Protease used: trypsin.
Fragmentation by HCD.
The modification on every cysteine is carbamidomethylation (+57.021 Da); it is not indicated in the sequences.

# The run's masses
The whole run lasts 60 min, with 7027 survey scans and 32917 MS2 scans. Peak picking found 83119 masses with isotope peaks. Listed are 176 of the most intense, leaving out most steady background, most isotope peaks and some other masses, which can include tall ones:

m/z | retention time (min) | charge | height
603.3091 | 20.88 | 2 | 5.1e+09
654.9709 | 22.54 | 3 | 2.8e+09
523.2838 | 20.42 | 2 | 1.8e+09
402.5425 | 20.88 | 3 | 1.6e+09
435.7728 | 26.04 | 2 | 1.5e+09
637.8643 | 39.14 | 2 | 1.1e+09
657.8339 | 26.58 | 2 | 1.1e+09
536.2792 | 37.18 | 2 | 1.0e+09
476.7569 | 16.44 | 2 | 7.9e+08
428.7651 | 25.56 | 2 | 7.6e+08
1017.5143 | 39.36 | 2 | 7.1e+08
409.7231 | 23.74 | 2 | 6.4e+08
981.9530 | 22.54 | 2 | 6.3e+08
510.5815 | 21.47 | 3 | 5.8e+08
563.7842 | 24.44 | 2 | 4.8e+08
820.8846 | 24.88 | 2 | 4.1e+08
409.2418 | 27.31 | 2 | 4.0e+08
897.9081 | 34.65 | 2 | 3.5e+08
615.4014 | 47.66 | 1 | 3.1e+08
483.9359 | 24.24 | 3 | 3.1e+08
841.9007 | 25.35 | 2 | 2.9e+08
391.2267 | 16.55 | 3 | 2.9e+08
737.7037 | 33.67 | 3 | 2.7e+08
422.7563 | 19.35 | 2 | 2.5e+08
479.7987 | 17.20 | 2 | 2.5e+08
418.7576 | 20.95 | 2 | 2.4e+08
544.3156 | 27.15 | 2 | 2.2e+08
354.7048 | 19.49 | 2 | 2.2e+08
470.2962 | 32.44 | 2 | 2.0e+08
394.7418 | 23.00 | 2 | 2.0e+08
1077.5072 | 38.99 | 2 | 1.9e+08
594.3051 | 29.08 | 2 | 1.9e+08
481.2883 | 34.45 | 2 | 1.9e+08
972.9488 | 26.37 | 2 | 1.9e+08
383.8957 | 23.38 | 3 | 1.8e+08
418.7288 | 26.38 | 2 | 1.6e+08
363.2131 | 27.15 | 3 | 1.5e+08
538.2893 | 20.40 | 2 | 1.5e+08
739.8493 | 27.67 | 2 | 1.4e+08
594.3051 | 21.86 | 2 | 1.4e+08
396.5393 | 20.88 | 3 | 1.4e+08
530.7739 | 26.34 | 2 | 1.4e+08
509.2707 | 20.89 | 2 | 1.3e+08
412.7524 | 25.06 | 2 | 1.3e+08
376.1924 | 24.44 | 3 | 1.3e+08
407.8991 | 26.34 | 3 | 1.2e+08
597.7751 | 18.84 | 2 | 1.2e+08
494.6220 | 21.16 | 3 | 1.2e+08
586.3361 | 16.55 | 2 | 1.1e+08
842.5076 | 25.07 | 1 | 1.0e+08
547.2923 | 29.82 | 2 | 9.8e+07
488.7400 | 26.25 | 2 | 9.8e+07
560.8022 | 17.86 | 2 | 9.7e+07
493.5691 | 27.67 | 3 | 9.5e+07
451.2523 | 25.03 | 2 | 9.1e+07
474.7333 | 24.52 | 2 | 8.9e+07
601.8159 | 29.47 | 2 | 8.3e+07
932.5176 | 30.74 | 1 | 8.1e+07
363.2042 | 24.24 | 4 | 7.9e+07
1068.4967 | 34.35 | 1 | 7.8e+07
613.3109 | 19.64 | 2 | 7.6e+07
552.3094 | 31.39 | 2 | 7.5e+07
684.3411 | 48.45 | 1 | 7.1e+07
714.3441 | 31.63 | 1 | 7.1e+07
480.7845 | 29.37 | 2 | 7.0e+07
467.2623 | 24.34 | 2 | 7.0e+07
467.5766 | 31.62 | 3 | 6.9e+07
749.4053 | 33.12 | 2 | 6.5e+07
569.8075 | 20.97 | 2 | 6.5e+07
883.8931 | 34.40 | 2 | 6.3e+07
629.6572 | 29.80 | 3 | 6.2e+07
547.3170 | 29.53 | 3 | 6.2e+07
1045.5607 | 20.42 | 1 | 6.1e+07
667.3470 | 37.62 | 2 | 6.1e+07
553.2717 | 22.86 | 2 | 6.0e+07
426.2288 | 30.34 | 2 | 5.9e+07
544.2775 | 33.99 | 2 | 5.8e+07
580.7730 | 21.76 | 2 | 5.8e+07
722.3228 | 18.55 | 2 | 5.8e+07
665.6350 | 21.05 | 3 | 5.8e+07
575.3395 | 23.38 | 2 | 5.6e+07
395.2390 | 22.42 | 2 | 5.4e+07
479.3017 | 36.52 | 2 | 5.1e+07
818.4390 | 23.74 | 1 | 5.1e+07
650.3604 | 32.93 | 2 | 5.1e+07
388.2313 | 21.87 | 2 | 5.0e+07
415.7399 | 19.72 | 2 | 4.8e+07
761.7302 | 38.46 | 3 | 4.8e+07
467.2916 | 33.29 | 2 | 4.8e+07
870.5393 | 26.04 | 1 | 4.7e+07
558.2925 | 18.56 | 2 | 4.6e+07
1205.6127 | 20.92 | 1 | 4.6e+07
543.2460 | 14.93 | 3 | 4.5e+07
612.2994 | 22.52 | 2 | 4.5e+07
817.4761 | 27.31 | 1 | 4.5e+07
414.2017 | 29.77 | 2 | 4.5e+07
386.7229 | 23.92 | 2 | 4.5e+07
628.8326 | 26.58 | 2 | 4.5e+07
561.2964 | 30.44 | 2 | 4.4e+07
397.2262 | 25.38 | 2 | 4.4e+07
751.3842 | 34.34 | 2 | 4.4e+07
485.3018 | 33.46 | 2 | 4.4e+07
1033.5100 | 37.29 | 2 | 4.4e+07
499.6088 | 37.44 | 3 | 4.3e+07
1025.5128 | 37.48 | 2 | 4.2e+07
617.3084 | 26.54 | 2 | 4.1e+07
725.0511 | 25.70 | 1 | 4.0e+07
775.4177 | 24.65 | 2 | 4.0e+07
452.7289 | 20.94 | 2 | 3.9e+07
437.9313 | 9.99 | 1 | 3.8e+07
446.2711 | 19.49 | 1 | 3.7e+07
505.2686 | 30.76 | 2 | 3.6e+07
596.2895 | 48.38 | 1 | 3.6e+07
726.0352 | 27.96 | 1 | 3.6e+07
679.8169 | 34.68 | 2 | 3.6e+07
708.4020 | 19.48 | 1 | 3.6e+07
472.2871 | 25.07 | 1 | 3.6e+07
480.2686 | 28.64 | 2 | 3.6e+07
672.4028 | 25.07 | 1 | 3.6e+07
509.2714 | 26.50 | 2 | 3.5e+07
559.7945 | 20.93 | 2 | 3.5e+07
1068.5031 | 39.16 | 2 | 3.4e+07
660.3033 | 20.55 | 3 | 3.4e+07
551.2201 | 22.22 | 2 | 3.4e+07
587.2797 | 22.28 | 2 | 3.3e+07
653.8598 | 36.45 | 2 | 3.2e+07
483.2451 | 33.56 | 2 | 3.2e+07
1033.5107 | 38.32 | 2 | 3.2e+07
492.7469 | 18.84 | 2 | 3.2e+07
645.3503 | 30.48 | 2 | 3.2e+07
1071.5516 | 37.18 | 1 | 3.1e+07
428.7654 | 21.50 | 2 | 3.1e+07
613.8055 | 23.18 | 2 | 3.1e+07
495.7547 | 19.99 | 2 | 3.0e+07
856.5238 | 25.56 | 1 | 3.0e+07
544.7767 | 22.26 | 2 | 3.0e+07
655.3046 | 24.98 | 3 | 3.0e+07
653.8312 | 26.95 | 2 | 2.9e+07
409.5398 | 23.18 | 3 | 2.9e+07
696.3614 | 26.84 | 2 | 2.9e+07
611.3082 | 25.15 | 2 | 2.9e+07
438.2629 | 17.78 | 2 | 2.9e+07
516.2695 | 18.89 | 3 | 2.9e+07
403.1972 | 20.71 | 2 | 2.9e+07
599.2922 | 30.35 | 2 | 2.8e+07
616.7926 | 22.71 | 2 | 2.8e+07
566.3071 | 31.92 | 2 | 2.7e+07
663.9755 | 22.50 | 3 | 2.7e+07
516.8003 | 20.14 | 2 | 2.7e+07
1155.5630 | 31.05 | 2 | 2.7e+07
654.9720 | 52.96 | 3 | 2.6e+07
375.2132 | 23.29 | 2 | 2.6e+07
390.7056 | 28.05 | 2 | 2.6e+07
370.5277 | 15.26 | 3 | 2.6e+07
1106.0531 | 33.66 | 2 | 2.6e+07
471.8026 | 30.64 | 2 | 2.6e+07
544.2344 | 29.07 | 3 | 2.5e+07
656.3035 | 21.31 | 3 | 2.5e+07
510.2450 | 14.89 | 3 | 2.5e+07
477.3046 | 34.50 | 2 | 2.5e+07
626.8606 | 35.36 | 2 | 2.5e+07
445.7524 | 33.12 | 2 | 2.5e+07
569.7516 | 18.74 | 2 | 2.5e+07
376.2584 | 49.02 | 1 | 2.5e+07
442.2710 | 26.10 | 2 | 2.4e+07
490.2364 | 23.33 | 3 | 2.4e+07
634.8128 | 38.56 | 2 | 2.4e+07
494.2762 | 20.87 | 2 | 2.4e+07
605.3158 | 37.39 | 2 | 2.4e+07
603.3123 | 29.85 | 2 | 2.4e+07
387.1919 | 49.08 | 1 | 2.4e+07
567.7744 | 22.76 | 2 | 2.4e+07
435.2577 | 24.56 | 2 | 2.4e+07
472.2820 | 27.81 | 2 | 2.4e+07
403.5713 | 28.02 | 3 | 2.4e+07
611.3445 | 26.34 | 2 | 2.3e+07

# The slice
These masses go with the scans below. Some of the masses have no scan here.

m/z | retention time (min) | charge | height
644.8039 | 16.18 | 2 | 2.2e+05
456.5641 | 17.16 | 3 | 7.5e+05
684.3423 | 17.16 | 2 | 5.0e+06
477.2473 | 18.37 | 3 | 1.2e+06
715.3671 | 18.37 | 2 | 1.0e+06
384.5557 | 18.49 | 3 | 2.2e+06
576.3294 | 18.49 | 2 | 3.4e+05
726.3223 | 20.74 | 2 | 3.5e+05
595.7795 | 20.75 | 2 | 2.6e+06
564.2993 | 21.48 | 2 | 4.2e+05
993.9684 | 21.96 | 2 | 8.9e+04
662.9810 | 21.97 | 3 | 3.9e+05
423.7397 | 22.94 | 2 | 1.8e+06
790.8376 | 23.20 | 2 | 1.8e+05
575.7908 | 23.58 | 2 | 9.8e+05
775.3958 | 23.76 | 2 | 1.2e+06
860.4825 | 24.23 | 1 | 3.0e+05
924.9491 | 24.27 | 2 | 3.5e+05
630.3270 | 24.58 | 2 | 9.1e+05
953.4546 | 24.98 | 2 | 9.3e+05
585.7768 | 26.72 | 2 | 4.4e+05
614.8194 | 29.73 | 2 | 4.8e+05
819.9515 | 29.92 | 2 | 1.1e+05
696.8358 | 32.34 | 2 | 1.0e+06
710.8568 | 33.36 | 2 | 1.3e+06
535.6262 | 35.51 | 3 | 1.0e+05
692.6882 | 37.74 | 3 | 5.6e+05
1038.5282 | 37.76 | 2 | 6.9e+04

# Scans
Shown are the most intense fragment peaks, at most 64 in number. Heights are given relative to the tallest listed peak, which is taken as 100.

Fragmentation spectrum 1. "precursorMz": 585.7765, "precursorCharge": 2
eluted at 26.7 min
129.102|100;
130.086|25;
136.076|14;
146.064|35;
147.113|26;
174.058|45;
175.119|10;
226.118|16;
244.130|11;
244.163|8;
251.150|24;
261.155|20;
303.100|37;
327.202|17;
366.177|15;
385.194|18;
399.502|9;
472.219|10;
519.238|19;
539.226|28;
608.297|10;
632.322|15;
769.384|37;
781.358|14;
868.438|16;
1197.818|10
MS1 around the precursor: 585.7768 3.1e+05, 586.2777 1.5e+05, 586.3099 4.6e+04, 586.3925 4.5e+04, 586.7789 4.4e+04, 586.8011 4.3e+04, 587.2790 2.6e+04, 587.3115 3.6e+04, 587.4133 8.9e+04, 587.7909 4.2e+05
Marked peaks: y1-H2O 129.102, b1 174.058, y6 769.384, b2 303.100, a1 146.064, b4 539.226, y1 147.113, y1-NH3 130.086, int. HL 251.150, y2 261.155, y4 519.238, y6(2+) 385.194, y7 868.438, y5 632.322, int. EVH 366.177, b6 781.358, y2-NH3 244.130
Proposed peptides:
  [Acetyl]-MEVHLEENK (confidence 99%)

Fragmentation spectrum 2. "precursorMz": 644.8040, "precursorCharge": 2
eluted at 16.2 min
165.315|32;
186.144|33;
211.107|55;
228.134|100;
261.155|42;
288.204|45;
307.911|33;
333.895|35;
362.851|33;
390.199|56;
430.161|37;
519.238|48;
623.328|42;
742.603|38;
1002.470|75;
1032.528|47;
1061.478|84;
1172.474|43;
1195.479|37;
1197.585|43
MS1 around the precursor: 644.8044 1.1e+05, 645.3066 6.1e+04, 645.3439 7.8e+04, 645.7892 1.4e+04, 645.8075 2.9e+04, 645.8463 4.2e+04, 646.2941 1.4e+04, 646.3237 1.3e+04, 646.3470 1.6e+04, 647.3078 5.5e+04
Marked peaks: b2 228.134, y9 1061.478, y3 390.199, b2-NH3 211.107, y4 519.238, y2 261.155
Proposed peptides:
  VQNADEIEENK (confidence 90%)

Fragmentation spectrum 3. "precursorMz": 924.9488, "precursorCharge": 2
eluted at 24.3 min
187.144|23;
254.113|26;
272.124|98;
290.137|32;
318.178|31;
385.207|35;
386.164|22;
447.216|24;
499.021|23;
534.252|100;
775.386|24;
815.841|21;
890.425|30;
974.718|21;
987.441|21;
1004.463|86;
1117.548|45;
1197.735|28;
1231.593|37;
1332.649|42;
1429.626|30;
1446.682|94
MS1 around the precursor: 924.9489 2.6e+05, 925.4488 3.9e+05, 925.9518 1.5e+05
Marked peaks: y5 534.252, b3-H2O 272.124, y13 1446.682, y9 1004.463, y10 1117.548, y12 1332.649, y11 1231.593, b4-H2O 385.207, b3 290.137, y3 318.178, y8 890.425, y4 447.216, y7 775.386, y9-NH3 987.441
Proposed peptides:
  TSTINTNINDQISEGNK (confidence 99%)

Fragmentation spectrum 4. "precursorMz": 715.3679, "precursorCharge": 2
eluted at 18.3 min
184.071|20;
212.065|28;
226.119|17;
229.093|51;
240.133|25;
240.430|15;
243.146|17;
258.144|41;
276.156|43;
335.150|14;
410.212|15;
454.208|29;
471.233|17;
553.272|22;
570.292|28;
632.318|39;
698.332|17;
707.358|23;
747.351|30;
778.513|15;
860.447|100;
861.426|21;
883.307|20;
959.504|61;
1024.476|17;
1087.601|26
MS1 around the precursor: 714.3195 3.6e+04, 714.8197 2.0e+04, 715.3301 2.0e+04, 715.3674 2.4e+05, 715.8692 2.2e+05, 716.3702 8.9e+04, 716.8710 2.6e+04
Marked peaks: y7 860.447, y8 959.504, b2 229.093, y2 276.156, y2-H2O 258.144, y5 632.318, y6 747.351, b4-NH3 454.208, b2-NH3 212.065, y9 1087.601, b5-NH3 553.272, int. NK 243.146, b4 471.233, b9-NH3 1024.476
Proposed peptides:
  NNNKVIDNEIEK (confidence 99%)

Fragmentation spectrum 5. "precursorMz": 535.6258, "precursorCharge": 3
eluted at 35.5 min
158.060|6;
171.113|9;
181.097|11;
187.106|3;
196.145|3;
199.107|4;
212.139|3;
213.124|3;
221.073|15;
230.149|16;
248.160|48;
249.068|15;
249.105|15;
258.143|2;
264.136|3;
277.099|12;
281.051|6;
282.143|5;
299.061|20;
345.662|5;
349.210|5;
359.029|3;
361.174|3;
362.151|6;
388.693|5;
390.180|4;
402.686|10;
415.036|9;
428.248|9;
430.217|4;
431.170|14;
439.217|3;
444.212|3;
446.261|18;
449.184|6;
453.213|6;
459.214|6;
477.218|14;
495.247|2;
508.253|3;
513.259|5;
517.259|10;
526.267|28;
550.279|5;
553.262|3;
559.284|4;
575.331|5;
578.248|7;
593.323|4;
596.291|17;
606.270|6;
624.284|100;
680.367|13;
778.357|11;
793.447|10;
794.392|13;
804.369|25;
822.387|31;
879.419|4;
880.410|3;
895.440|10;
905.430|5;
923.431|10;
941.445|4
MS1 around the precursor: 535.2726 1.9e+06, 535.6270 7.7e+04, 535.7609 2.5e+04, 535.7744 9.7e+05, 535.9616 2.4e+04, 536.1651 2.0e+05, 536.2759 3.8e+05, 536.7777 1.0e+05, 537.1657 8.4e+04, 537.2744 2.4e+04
Marked peaks: b7 804.369, b7(2+) 402.686, b10-H2O(2+) 550.279, y5 575.331, b6(2+) 345.662, b10(2+) 559.284, b5 553.262, y2-H2O 258.143
Proposed peptides:
  [Gln->pyro-Glu]-QLQEAHNLISVLEK (confidence 90%)

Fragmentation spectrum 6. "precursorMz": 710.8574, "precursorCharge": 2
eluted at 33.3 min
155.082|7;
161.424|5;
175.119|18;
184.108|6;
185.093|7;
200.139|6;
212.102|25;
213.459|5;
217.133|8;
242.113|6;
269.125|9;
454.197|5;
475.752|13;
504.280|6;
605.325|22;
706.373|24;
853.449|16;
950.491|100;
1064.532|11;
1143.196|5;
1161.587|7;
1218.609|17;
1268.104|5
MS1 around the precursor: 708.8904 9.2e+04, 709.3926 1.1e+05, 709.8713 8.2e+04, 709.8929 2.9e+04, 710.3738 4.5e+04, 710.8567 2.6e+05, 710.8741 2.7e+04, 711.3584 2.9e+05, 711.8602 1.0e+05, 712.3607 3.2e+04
Marked peaks: y8 950.491, int. PN 212.102, y6 706.373, y5 605.325, y1 175.119, y11 1218.609, y7 853.449, y8(2+) 475.752, y9 1064.532, int. GPN 269.125, int. GP 155.082, b2-H2O 185.093, y10 1161.587, y4 504.280, b3-H2O 242.113, int. PN-CO 184.108, b5-NH3 454.197
Proposed peptides:
  TTGPNPFTTLTDR (confidence 99%)

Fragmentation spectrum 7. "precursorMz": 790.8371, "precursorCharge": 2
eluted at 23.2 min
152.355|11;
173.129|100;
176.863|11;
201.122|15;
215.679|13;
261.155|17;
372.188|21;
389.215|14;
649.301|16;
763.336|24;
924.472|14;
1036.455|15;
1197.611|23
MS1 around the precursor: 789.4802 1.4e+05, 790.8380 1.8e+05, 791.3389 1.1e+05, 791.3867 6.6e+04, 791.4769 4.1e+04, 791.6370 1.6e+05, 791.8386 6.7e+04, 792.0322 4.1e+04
Marked peaks: a2 173.129, y6 763.336, y3-NH3 372.188, y2 261.155, y5 649.301, b2 201.122, y8 1036.455, y3 389.215
Proposed peptides:
  SLNDDCLNMEQNK (confidence 99%)

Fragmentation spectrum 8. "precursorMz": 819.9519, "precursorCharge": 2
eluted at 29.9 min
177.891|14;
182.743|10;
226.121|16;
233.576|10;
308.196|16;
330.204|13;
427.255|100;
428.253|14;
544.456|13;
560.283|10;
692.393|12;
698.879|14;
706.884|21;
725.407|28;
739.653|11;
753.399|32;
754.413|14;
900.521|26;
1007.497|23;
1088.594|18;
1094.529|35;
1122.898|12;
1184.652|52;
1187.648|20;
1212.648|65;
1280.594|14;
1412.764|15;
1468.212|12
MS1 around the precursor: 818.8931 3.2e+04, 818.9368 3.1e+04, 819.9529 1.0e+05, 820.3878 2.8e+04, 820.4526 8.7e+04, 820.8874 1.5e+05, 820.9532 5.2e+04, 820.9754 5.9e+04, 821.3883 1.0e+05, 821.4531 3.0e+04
Marked peaks: y4 427.255, b12 1212.648, a12 1184.652, b7 753.399, a7 725.407, int. PPL 308.196, y3 330.204, y7 692.393
Proposed peptides:
  RGTQNPVPPPPAPPLT (confidence 90%)

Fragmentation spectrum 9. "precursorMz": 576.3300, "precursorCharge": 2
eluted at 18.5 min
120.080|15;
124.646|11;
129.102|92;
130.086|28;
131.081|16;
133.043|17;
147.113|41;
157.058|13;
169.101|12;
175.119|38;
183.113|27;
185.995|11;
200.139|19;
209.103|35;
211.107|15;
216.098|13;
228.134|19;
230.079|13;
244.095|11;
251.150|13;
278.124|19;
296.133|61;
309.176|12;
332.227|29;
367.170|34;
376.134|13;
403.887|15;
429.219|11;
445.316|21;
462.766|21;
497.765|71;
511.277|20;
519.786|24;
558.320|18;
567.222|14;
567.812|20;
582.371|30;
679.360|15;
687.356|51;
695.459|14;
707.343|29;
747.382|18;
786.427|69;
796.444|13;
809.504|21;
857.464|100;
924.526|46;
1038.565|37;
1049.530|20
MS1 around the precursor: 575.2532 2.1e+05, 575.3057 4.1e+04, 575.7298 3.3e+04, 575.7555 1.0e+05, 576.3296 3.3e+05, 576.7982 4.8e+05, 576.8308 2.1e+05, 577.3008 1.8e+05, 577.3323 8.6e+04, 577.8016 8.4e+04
Marked peaks: y1-H2O 129.102, y8 924.526, y1 147.113, y9 1038.565, y5 582.371, b6 707.343, y3 332.227, y1-NH3 130.086, y9(2+) 519.786, y4 445.316, y7 809.504, y8(2+) 462.766, parent-NH3(2+) 567.812, y9-NH3(2+) 511.277, a2 200.139, b2 228.134, b2-NH3 211.107, y6 695.459
Proposed peptides:
  LNDNLHLGKK (confidence 99%)

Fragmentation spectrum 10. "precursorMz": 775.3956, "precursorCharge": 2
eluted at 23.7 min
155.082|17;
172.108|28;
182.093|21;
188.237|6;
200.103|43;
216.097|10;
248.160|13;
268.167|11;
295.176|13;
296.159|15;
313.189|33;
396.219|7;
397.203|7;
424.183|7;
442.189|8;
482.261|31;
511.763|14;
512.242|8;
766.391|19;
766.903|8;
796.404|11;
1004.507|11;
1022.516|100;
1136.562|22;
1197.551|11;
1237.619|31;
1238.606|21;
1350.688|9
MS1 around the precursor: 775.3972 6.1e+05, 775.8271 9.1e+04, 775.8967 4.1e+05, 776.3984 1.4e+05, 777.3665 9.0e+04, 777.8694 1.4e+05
Marked peaks: y9 1022.516, b2 200.103, b3 313.189, y11 1237.619, y4 482.261, a2 172.108, y10 1136.562, b2-H2O 182.093, parent-H2O(2+) 766.391, b3-NH3 296.159, y9(2+) 511.763, y2 248.160, b3-H2O 295.176, y9-H2O 1004.507, int. TN 216.097, y12 1350.688, b4-NH3 397.203, b4-H2O 396.219
Proposed peptides:
  QAITNPENTVYATK (confidence 90%)

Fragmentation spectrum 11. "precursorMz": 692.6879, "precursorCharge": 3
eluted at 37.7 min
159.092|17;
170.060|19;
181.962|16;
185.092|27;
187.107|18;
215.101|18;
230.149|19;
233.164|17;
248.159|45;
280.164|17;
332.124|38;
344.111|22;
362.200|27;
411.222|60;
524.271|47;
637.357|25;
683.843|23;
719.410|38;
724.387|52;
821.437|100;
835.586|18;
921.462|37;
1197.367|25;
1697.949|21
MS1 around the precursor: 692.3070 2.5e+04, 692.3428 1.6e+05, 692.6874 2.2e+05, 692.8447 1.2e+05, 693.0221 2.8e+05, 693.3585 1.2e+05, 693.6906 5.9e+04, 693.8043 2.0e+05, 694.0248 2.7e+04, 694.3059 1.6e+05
Marked peaks: y7 821.437, y7(2+) 411.222, y6 724.387, y4 524.271, y2 248.159, int. PS 185.092, y5 637.357, y2-H2O 230.149, b2 215.101, a2 187.107
Proposed peptides:
  VDNNLKIDDLDPSIFETK (confidence 90%)

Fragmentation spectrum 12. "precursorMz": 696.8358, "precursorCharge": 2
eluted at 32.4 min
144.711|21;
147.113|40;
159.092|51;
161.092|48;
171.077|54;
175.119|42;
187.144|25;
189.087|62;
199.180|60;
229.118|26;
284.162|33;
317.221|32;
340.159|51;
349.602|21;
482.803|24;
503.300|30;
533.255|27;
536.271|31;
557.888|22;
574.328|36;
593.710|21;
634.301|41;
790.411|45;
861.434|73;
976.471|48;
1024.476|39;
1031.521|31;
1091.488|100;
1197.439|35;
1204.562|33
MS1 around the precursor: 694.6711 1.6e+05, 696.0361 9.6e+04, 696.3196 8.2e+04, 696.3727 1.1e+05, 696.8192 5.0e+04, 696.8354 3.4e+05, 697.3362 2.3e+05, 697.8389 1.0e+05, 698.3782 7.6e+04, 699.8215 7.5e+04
Marked peaks: y10 1091.488, y8 861.434, b2 189.087, b2-H2O 171.077, immonium W 159.092, y9 976.471, a2 161.092, y7 790.411, y1 147.113, y5 574.328, y11 1204.562, b3-H2O 284.162, y3 317.221, y4 503.300, int. LD 229.118
Proposed peptides:
  STLDDATDAWGIK (confidence 99%)

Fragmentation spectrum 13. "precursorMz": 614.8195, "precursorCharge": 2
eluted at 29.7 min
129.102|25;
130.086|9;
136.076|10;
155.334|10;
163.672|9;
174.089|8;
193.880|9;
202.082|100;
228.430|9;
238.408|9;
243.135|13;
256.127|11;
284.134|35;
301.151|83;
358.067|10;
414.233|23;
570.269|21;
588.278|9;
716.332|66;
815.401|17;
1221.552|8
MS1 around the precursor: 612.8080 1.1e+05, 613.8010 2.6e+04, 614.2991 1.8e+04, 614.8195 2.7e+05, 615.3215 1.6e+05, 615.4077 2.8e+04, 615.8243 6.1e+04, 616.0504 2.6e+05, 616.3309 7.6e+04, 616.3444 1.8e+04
Marked peaks: b2 202.082, b3 301.151, y6 716.332, y2 284.134, b4 414.233, int. PSTFH 570.269, y7 815.401, a2 174.089
Proposed peptides:
  SNVLVPSTFHQ (confidence 99%)

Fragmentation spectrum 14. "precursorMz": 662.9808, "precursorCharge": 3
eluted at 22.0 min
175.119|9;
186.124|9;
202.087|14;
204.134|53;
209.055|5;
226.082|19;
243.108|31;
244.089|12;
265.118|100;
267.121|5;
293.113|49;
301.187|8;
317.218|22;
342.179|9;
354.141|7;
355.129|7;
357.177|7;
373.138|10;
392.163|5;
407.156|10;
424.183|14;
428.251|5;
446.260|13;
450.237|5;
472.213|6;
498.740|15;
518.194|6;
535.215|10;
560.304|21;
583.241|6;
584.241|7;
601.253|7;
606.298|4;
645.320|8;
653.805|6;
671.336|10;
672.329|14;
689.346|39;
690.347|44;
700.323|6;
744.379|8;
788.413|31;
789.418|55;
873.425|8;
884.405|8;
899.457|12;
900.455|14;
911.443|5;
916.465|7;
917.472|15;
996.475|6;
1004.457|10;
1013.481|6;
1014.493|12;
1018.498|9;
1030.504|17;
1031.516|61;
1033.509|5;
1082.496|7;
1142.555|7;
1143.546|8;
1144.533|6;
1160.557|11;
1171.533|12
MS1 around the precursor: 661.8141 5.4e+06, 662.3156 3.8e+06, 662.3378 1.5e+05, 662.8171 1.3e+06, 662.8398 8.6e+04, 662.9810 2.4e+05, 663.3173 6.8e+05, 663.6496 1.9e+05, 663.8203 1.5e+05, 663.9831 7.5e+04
Marked peaks: y8 1004.457, y1 175.119, y7 873.425, y6 744.379, b8 884.405, y11(2+) 645.320, b5-NH3 584.241, b5 601.253, b5-H2O 583.241
Proposed peptides:
  DKENNPSVVMENNNNIR (confidence 90%)

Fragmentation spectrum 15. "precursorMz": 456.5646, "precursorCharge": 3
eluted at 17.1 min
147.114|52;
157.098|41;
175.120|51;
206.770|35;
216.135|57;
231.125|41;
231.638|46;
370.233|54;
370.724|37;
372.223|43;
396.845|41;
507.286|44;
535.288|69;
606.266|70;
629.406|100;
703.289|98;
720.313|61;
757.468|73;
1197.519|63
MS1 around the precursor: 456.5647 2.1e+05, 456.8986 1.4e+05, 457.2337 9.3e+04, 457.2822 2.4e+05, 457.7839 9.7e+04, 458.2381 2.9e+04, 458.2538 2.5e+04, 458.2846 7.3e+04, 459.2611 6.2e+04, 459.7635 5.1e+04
Marked peaks: y6-NH3 703.289, y5 606.266, b5 535.288, y6 720.313, b2 216.135, y1 147.114, b4 372.223, int. GV 157.098
Proposed peptides:
  SKGVYINTNDEK (confidence 99%)

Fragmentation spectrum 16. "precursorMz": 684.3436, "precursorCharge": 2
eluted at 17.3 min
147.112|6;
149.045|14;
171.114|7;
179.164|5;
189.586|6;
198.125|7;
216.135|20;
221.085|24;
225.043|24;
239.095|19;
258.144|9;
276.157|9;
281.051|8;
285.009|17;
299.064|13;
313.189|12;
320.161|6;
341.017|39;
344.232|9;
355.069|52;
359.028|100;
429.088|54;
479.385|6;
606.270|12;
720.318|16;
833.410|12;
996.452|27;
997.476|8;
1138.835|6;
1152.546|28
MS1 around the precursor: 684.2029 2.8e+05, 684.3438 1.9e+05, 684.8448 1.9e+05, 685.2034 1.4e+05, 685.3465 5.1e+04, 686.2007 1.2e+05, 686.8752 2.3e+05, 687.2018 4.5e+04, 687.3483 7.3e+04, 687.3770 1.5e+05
Same neutral mass as scan 15, at another charge and at about the same time. Recurring here: scan 15's b2, y1, y5 and y6.
Marked peaks: y10 1152.546, y8 996.452, b2 216.135, y6 720.318, y7 833.410, y5 606.270, y2 276.157, y2-H2O 258.144, b2-H2O 198.125, y1 147.112, int. GVY 320.161
Proposed peptides:
  SKGVYINTNDEK (confidence 99%)

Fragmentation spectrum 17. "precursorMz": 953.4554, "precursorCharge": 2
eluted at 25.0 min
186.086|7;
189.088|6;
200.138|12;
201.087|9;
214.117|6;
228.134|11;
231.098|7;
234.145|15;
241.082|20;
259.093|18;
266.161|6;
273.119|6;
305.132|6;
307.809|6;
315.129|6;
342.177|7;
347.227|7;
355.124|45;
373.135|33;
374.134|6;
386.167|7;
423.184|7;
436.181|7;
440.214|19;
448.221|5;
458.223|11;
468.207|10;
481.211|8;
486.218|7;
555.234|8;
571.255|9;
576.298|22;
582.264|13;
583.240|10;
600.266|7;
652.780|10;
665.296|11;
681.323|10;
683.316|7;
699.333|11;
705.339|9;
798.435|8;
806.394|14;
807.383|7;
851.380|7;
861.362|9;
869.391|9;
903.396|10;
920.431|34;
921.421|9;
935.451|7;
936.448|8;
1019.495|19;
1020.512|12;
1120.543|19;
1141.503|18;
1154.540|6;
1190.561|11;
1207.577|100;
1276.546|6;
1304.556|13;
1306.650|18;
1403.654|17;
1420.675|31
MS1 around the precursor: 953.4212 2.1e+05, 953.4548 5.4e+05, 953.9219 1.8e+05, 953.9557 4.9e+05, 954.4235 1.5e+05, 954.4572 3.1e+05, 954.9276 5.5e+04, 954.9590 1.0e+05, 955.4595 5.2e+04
Marked peaks: y11 1207.577, b3-H2O 355.124, y8 920.431, b3 373.135, y13 1420.675, y5 576.298, b2-H2O 241.082, y9 1019.495, y10 1120.543, y12 1306.650, b2 259.093, y13-NH3 1403.654, y2 234.145, y7 806.394, int. NI-CO 200.138, b6 699.333, y11-NH3 1190.561, a4 458.223, int. NI 228.134, b4-H2O 468.207, b5-NH3 583.240, b6-H2O 681.323, y8-NH3 903.396, b8-H2O 869.391, y6 705.339, a2 231.098, b4 486.218, b5 600.266, y3 347.227, int. NIN 342.177, int. NV 214.117, int. ST 189.088
Proposed peptides:
  EENINVSTVNTENDISK (confidence 99%)

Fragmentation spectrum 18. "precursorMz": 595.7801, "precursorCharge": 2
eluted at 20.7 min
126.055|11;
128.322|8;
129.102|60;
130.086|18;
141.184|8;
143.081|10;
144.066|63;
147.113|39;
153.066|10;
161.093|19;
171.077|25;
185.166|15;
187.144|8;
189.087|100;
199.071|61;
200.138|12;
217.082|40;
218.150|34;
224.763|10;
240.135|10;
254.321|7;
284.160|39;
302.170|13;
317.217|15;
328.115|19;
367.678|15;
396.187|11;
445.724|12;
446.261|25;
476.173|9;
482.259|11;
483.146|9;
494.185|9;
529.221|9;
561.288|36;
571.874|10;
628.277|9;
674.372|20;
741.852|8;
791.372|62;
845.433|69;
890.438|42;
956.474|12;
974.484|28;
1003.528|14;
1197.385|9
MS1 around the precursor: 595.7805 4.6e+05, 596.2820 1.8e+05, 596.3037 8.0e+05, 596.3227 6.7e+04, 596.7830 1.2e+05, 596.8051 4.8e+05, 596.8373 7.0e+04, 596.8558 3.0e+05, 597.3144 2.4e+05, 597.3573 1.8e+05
Marked peaks: a2 189.087, y8 845.433, b2-H2O 199.071, y1-H2O 129.102, b2 217.082, y1 147.113, y5 561.288, y2 218.150, y9 974.484, y4 446.261, y6 674.372, b3-H2O 328.115, y1-NH3 130.086, y3 317.217, y2-H2O 200.138, y9-H2O 956.474
Proposed peptides:
  DTEGNLDEVAK (confidence 99%)

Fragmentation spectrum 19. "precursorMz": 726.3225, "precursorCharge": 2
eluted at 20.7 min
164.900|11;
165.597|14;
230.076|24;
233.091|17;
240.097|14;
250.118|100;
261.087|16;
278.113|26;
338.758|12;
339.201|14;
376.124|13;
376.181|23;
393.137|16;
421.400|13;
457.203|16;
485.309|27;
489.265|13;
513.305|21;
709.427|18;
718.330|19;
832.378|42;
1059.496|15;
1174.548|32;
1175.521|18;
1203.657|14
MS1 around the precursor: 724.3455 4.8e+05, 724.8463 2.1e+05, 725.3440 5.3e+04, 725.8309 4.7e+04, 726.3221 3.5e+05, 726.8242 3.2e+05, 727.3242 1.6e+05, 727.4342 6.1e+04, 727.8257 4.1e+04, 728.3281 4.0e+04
Marked peaks: a2 250.118, y7 832.378, y10 1174.548, b2 278.113, int. DN 230.076, y3 376.181, y6 718.330, b2-NH3 261.087, int. DNIN 457.203, b3 393.137, y9 1059.496, y4 489.265
Proposed peptides:
  NYDNINDNINDK (confidence 99%)

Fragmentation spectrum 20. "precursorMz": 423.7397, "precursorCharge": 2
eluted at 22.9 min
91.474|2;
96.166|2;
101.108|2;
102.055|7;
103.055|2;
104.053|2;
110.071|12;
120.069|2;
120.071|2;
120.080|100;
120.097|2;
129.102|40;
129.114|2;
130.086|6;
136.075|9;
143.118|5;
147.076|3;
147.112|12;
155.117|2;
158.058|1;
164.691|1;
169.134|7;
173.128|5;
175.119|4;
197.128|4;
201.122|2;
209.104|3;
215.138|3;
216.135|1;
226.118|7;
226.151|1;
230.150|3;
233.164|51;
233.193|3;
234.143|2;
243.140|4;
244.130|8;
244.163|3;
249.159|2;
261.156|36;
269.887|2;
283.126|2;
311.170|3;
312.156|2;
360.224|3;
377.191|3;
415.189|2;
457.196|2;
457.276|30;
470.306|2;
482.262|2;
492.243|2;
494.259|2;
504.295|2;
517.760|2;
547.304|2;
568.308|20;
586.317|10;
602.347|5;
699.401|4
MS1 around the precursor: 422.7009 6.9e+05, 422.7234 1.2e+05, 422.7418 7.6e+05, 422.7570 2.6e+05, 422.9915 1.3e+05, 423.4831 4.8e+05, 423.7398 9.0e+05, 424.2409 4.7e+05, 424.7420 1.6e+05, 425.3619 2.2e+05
Marked peaks: immonium F 120.080, a2 233.164, y1-H2O 129.102, b2 261.156, y4 457.276, b5-H2O 568.308, y1 147.112, b5 586.317, y2-NH3 244.130, int. PV-CO 169.134, immonium E 102.055, y1-NH3 130.086, y6 699.401, int. PV 197.128, int. PVN 311.170, y3 360.224, immonium K 101.108
Proposed peptides:
  FLEPVNK (confidence 99%)

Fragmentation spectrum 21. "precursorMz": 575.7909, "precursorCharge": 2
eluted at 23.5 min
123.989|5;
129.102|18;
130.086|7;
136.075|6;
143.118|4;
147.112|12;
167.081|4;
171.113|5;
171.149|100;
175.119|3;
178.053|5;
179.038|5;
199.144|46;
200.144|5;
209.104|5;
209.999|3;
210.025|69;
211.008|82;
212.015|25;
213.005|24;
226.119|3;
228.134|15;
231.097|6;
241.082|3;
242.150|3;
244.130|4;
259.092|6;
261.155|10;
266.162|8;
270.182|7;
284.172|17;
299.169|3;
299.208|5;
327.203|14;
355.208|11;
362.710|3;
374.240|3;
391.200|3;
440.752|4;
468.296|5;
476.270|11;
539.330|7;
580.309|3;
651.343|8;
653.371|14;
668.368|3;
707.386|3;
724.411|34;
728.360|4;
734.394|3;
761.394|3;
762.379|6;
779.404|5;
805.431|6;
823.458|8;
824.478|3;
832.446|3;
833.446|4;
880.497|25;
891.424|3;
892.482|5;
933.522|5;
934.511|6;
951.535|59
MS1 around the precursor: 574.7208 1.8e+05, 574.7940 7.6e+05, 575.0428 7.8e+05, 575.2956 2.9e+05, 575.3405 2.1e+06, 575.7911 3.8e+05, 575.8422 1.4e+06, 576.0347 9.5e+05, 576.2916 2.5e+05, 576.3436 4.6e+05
Marked peaks: y1-H2O 129.102, y1 147.112, y2 261.155, y5 651.343, y1-NH3 130.086, a2 231.097, y6-NH3 762.379, b2 259.092, immonium Y 136.075, y6 779.404, y7 892.482, y2-NH3 244.130, b2-H2O 241.082, y3 374.240
Proposed peptides:
  EEIQNYINK (confidence 90%)
Another precursor seems to contribute: VVAGVANALAHK [z=2] - b2 199.144, b3 270.182, y2 284.172, b4 327.203, y3 355.208, y4 468.296, y5 539.330, y6 653.371, y7 724.411, y9 880.497, y10 951.535

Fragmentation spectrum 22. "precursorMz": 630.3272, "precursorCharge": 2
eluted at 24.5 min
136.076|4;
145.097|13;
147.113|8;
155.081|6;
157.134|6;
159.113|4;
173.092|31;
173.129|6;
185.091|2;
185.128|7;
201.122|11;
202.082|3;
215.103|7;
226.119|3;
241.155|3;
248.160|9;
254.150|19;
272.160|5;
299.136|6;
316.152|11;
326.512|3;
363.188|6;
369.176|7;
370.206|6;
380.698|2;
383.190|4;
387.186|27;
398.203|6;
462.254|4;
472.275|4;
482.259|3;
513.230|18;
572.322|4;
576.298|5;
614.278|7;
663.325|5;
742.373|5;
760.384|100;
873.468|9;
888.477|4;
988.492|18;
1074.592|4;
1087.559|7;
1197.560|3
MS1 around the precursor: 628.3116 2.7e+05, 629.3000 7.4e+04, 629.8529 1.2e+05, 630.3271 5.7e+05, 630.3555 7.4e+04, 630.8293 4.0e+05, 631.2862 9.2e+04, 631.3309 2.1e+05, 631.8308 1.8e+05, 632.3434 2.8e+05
Marked peaks: y7 760.384, b2 173.092, b4 387.186, b3-H2O 254.150, int. PSNVD 513.230, y9 988.492, a2 145.097, int. TV 201.122, int. TVD 316.152, y8 873.468, y2 248.160, y1 147.113, int. PSNVDT 614.278, int. VD 215.103, b4-H2O 369.176, y10 1087.559, int. PSN 299.136, int. PSNV 398.203, b2-H2O 155.081, y3 363.188, int. TV-CO 173.129, b3 272.160, y6 663.325, y5 576.298, y7-H2O 742.373, y4 462.254, b5-H2O 482.259, int. SN 202.082, y7(2+) 380.698, int. PS 185.091
Proposed peptides:
  ATVDIPSNVDTK (confidence 99%)

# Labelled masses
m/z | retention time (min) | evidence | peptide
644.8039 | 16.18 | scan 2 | VQNADEIEENK
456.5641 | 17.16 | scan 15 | SKGVYINTNDEK
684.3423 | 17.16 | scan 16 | SKGVYINTNDEK
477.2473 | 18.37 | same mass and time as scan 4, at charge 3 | NNNKVIDNEIEK
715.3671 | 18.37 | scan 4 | NNNKVIDNEIEK
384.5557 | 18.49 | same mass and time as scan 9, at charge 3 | LNDNLHLGKK
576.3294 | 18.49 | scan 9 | LNDNLHLGKK
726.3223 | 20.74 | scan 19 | NYDNINDNINDK
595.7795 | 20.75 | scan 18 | DTEGNLDEVAK
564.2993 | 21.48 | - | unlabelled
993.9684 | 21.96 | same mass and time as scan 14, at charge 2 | DKENNPSVVMENNNNIR
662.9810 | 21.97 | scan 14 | DKENNPSVVMENNNNIR
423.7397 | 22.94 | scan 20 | FLEPVNK
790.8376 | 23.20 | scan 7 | SLNDDCLNMEQNK
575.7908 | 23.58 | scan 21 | EEIQNYINK
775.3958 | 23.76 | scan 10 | QAITNPENTVYATK
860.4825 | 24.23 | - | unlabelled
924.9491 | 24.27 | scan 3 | TSTINTNINDQISEGNK
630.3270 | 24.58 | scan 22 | ATVDIPSNVDTK
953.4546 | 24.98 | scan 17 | EENINVSTVNTENDISK
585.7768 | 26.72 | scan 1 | [Acetyl]-MEVHLEENK
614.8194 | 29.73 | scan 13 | SNVLVPSTFHQ
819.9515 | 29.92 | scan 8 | RGTQNPVPPPPAPPLT
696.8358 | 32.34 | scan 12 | STLDDATDAWGIK
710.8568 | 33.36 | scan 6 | TTGPNPFTTLTDR
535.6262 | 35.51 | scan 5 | [Gln->pyro-Glu]-QLQEAHNLISVLEK
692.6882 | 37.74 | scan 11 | VDNNLKIDDLDPSIFETK
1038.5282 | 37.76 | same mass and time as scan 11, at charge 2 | VDNNLKIDDLDPSIFETK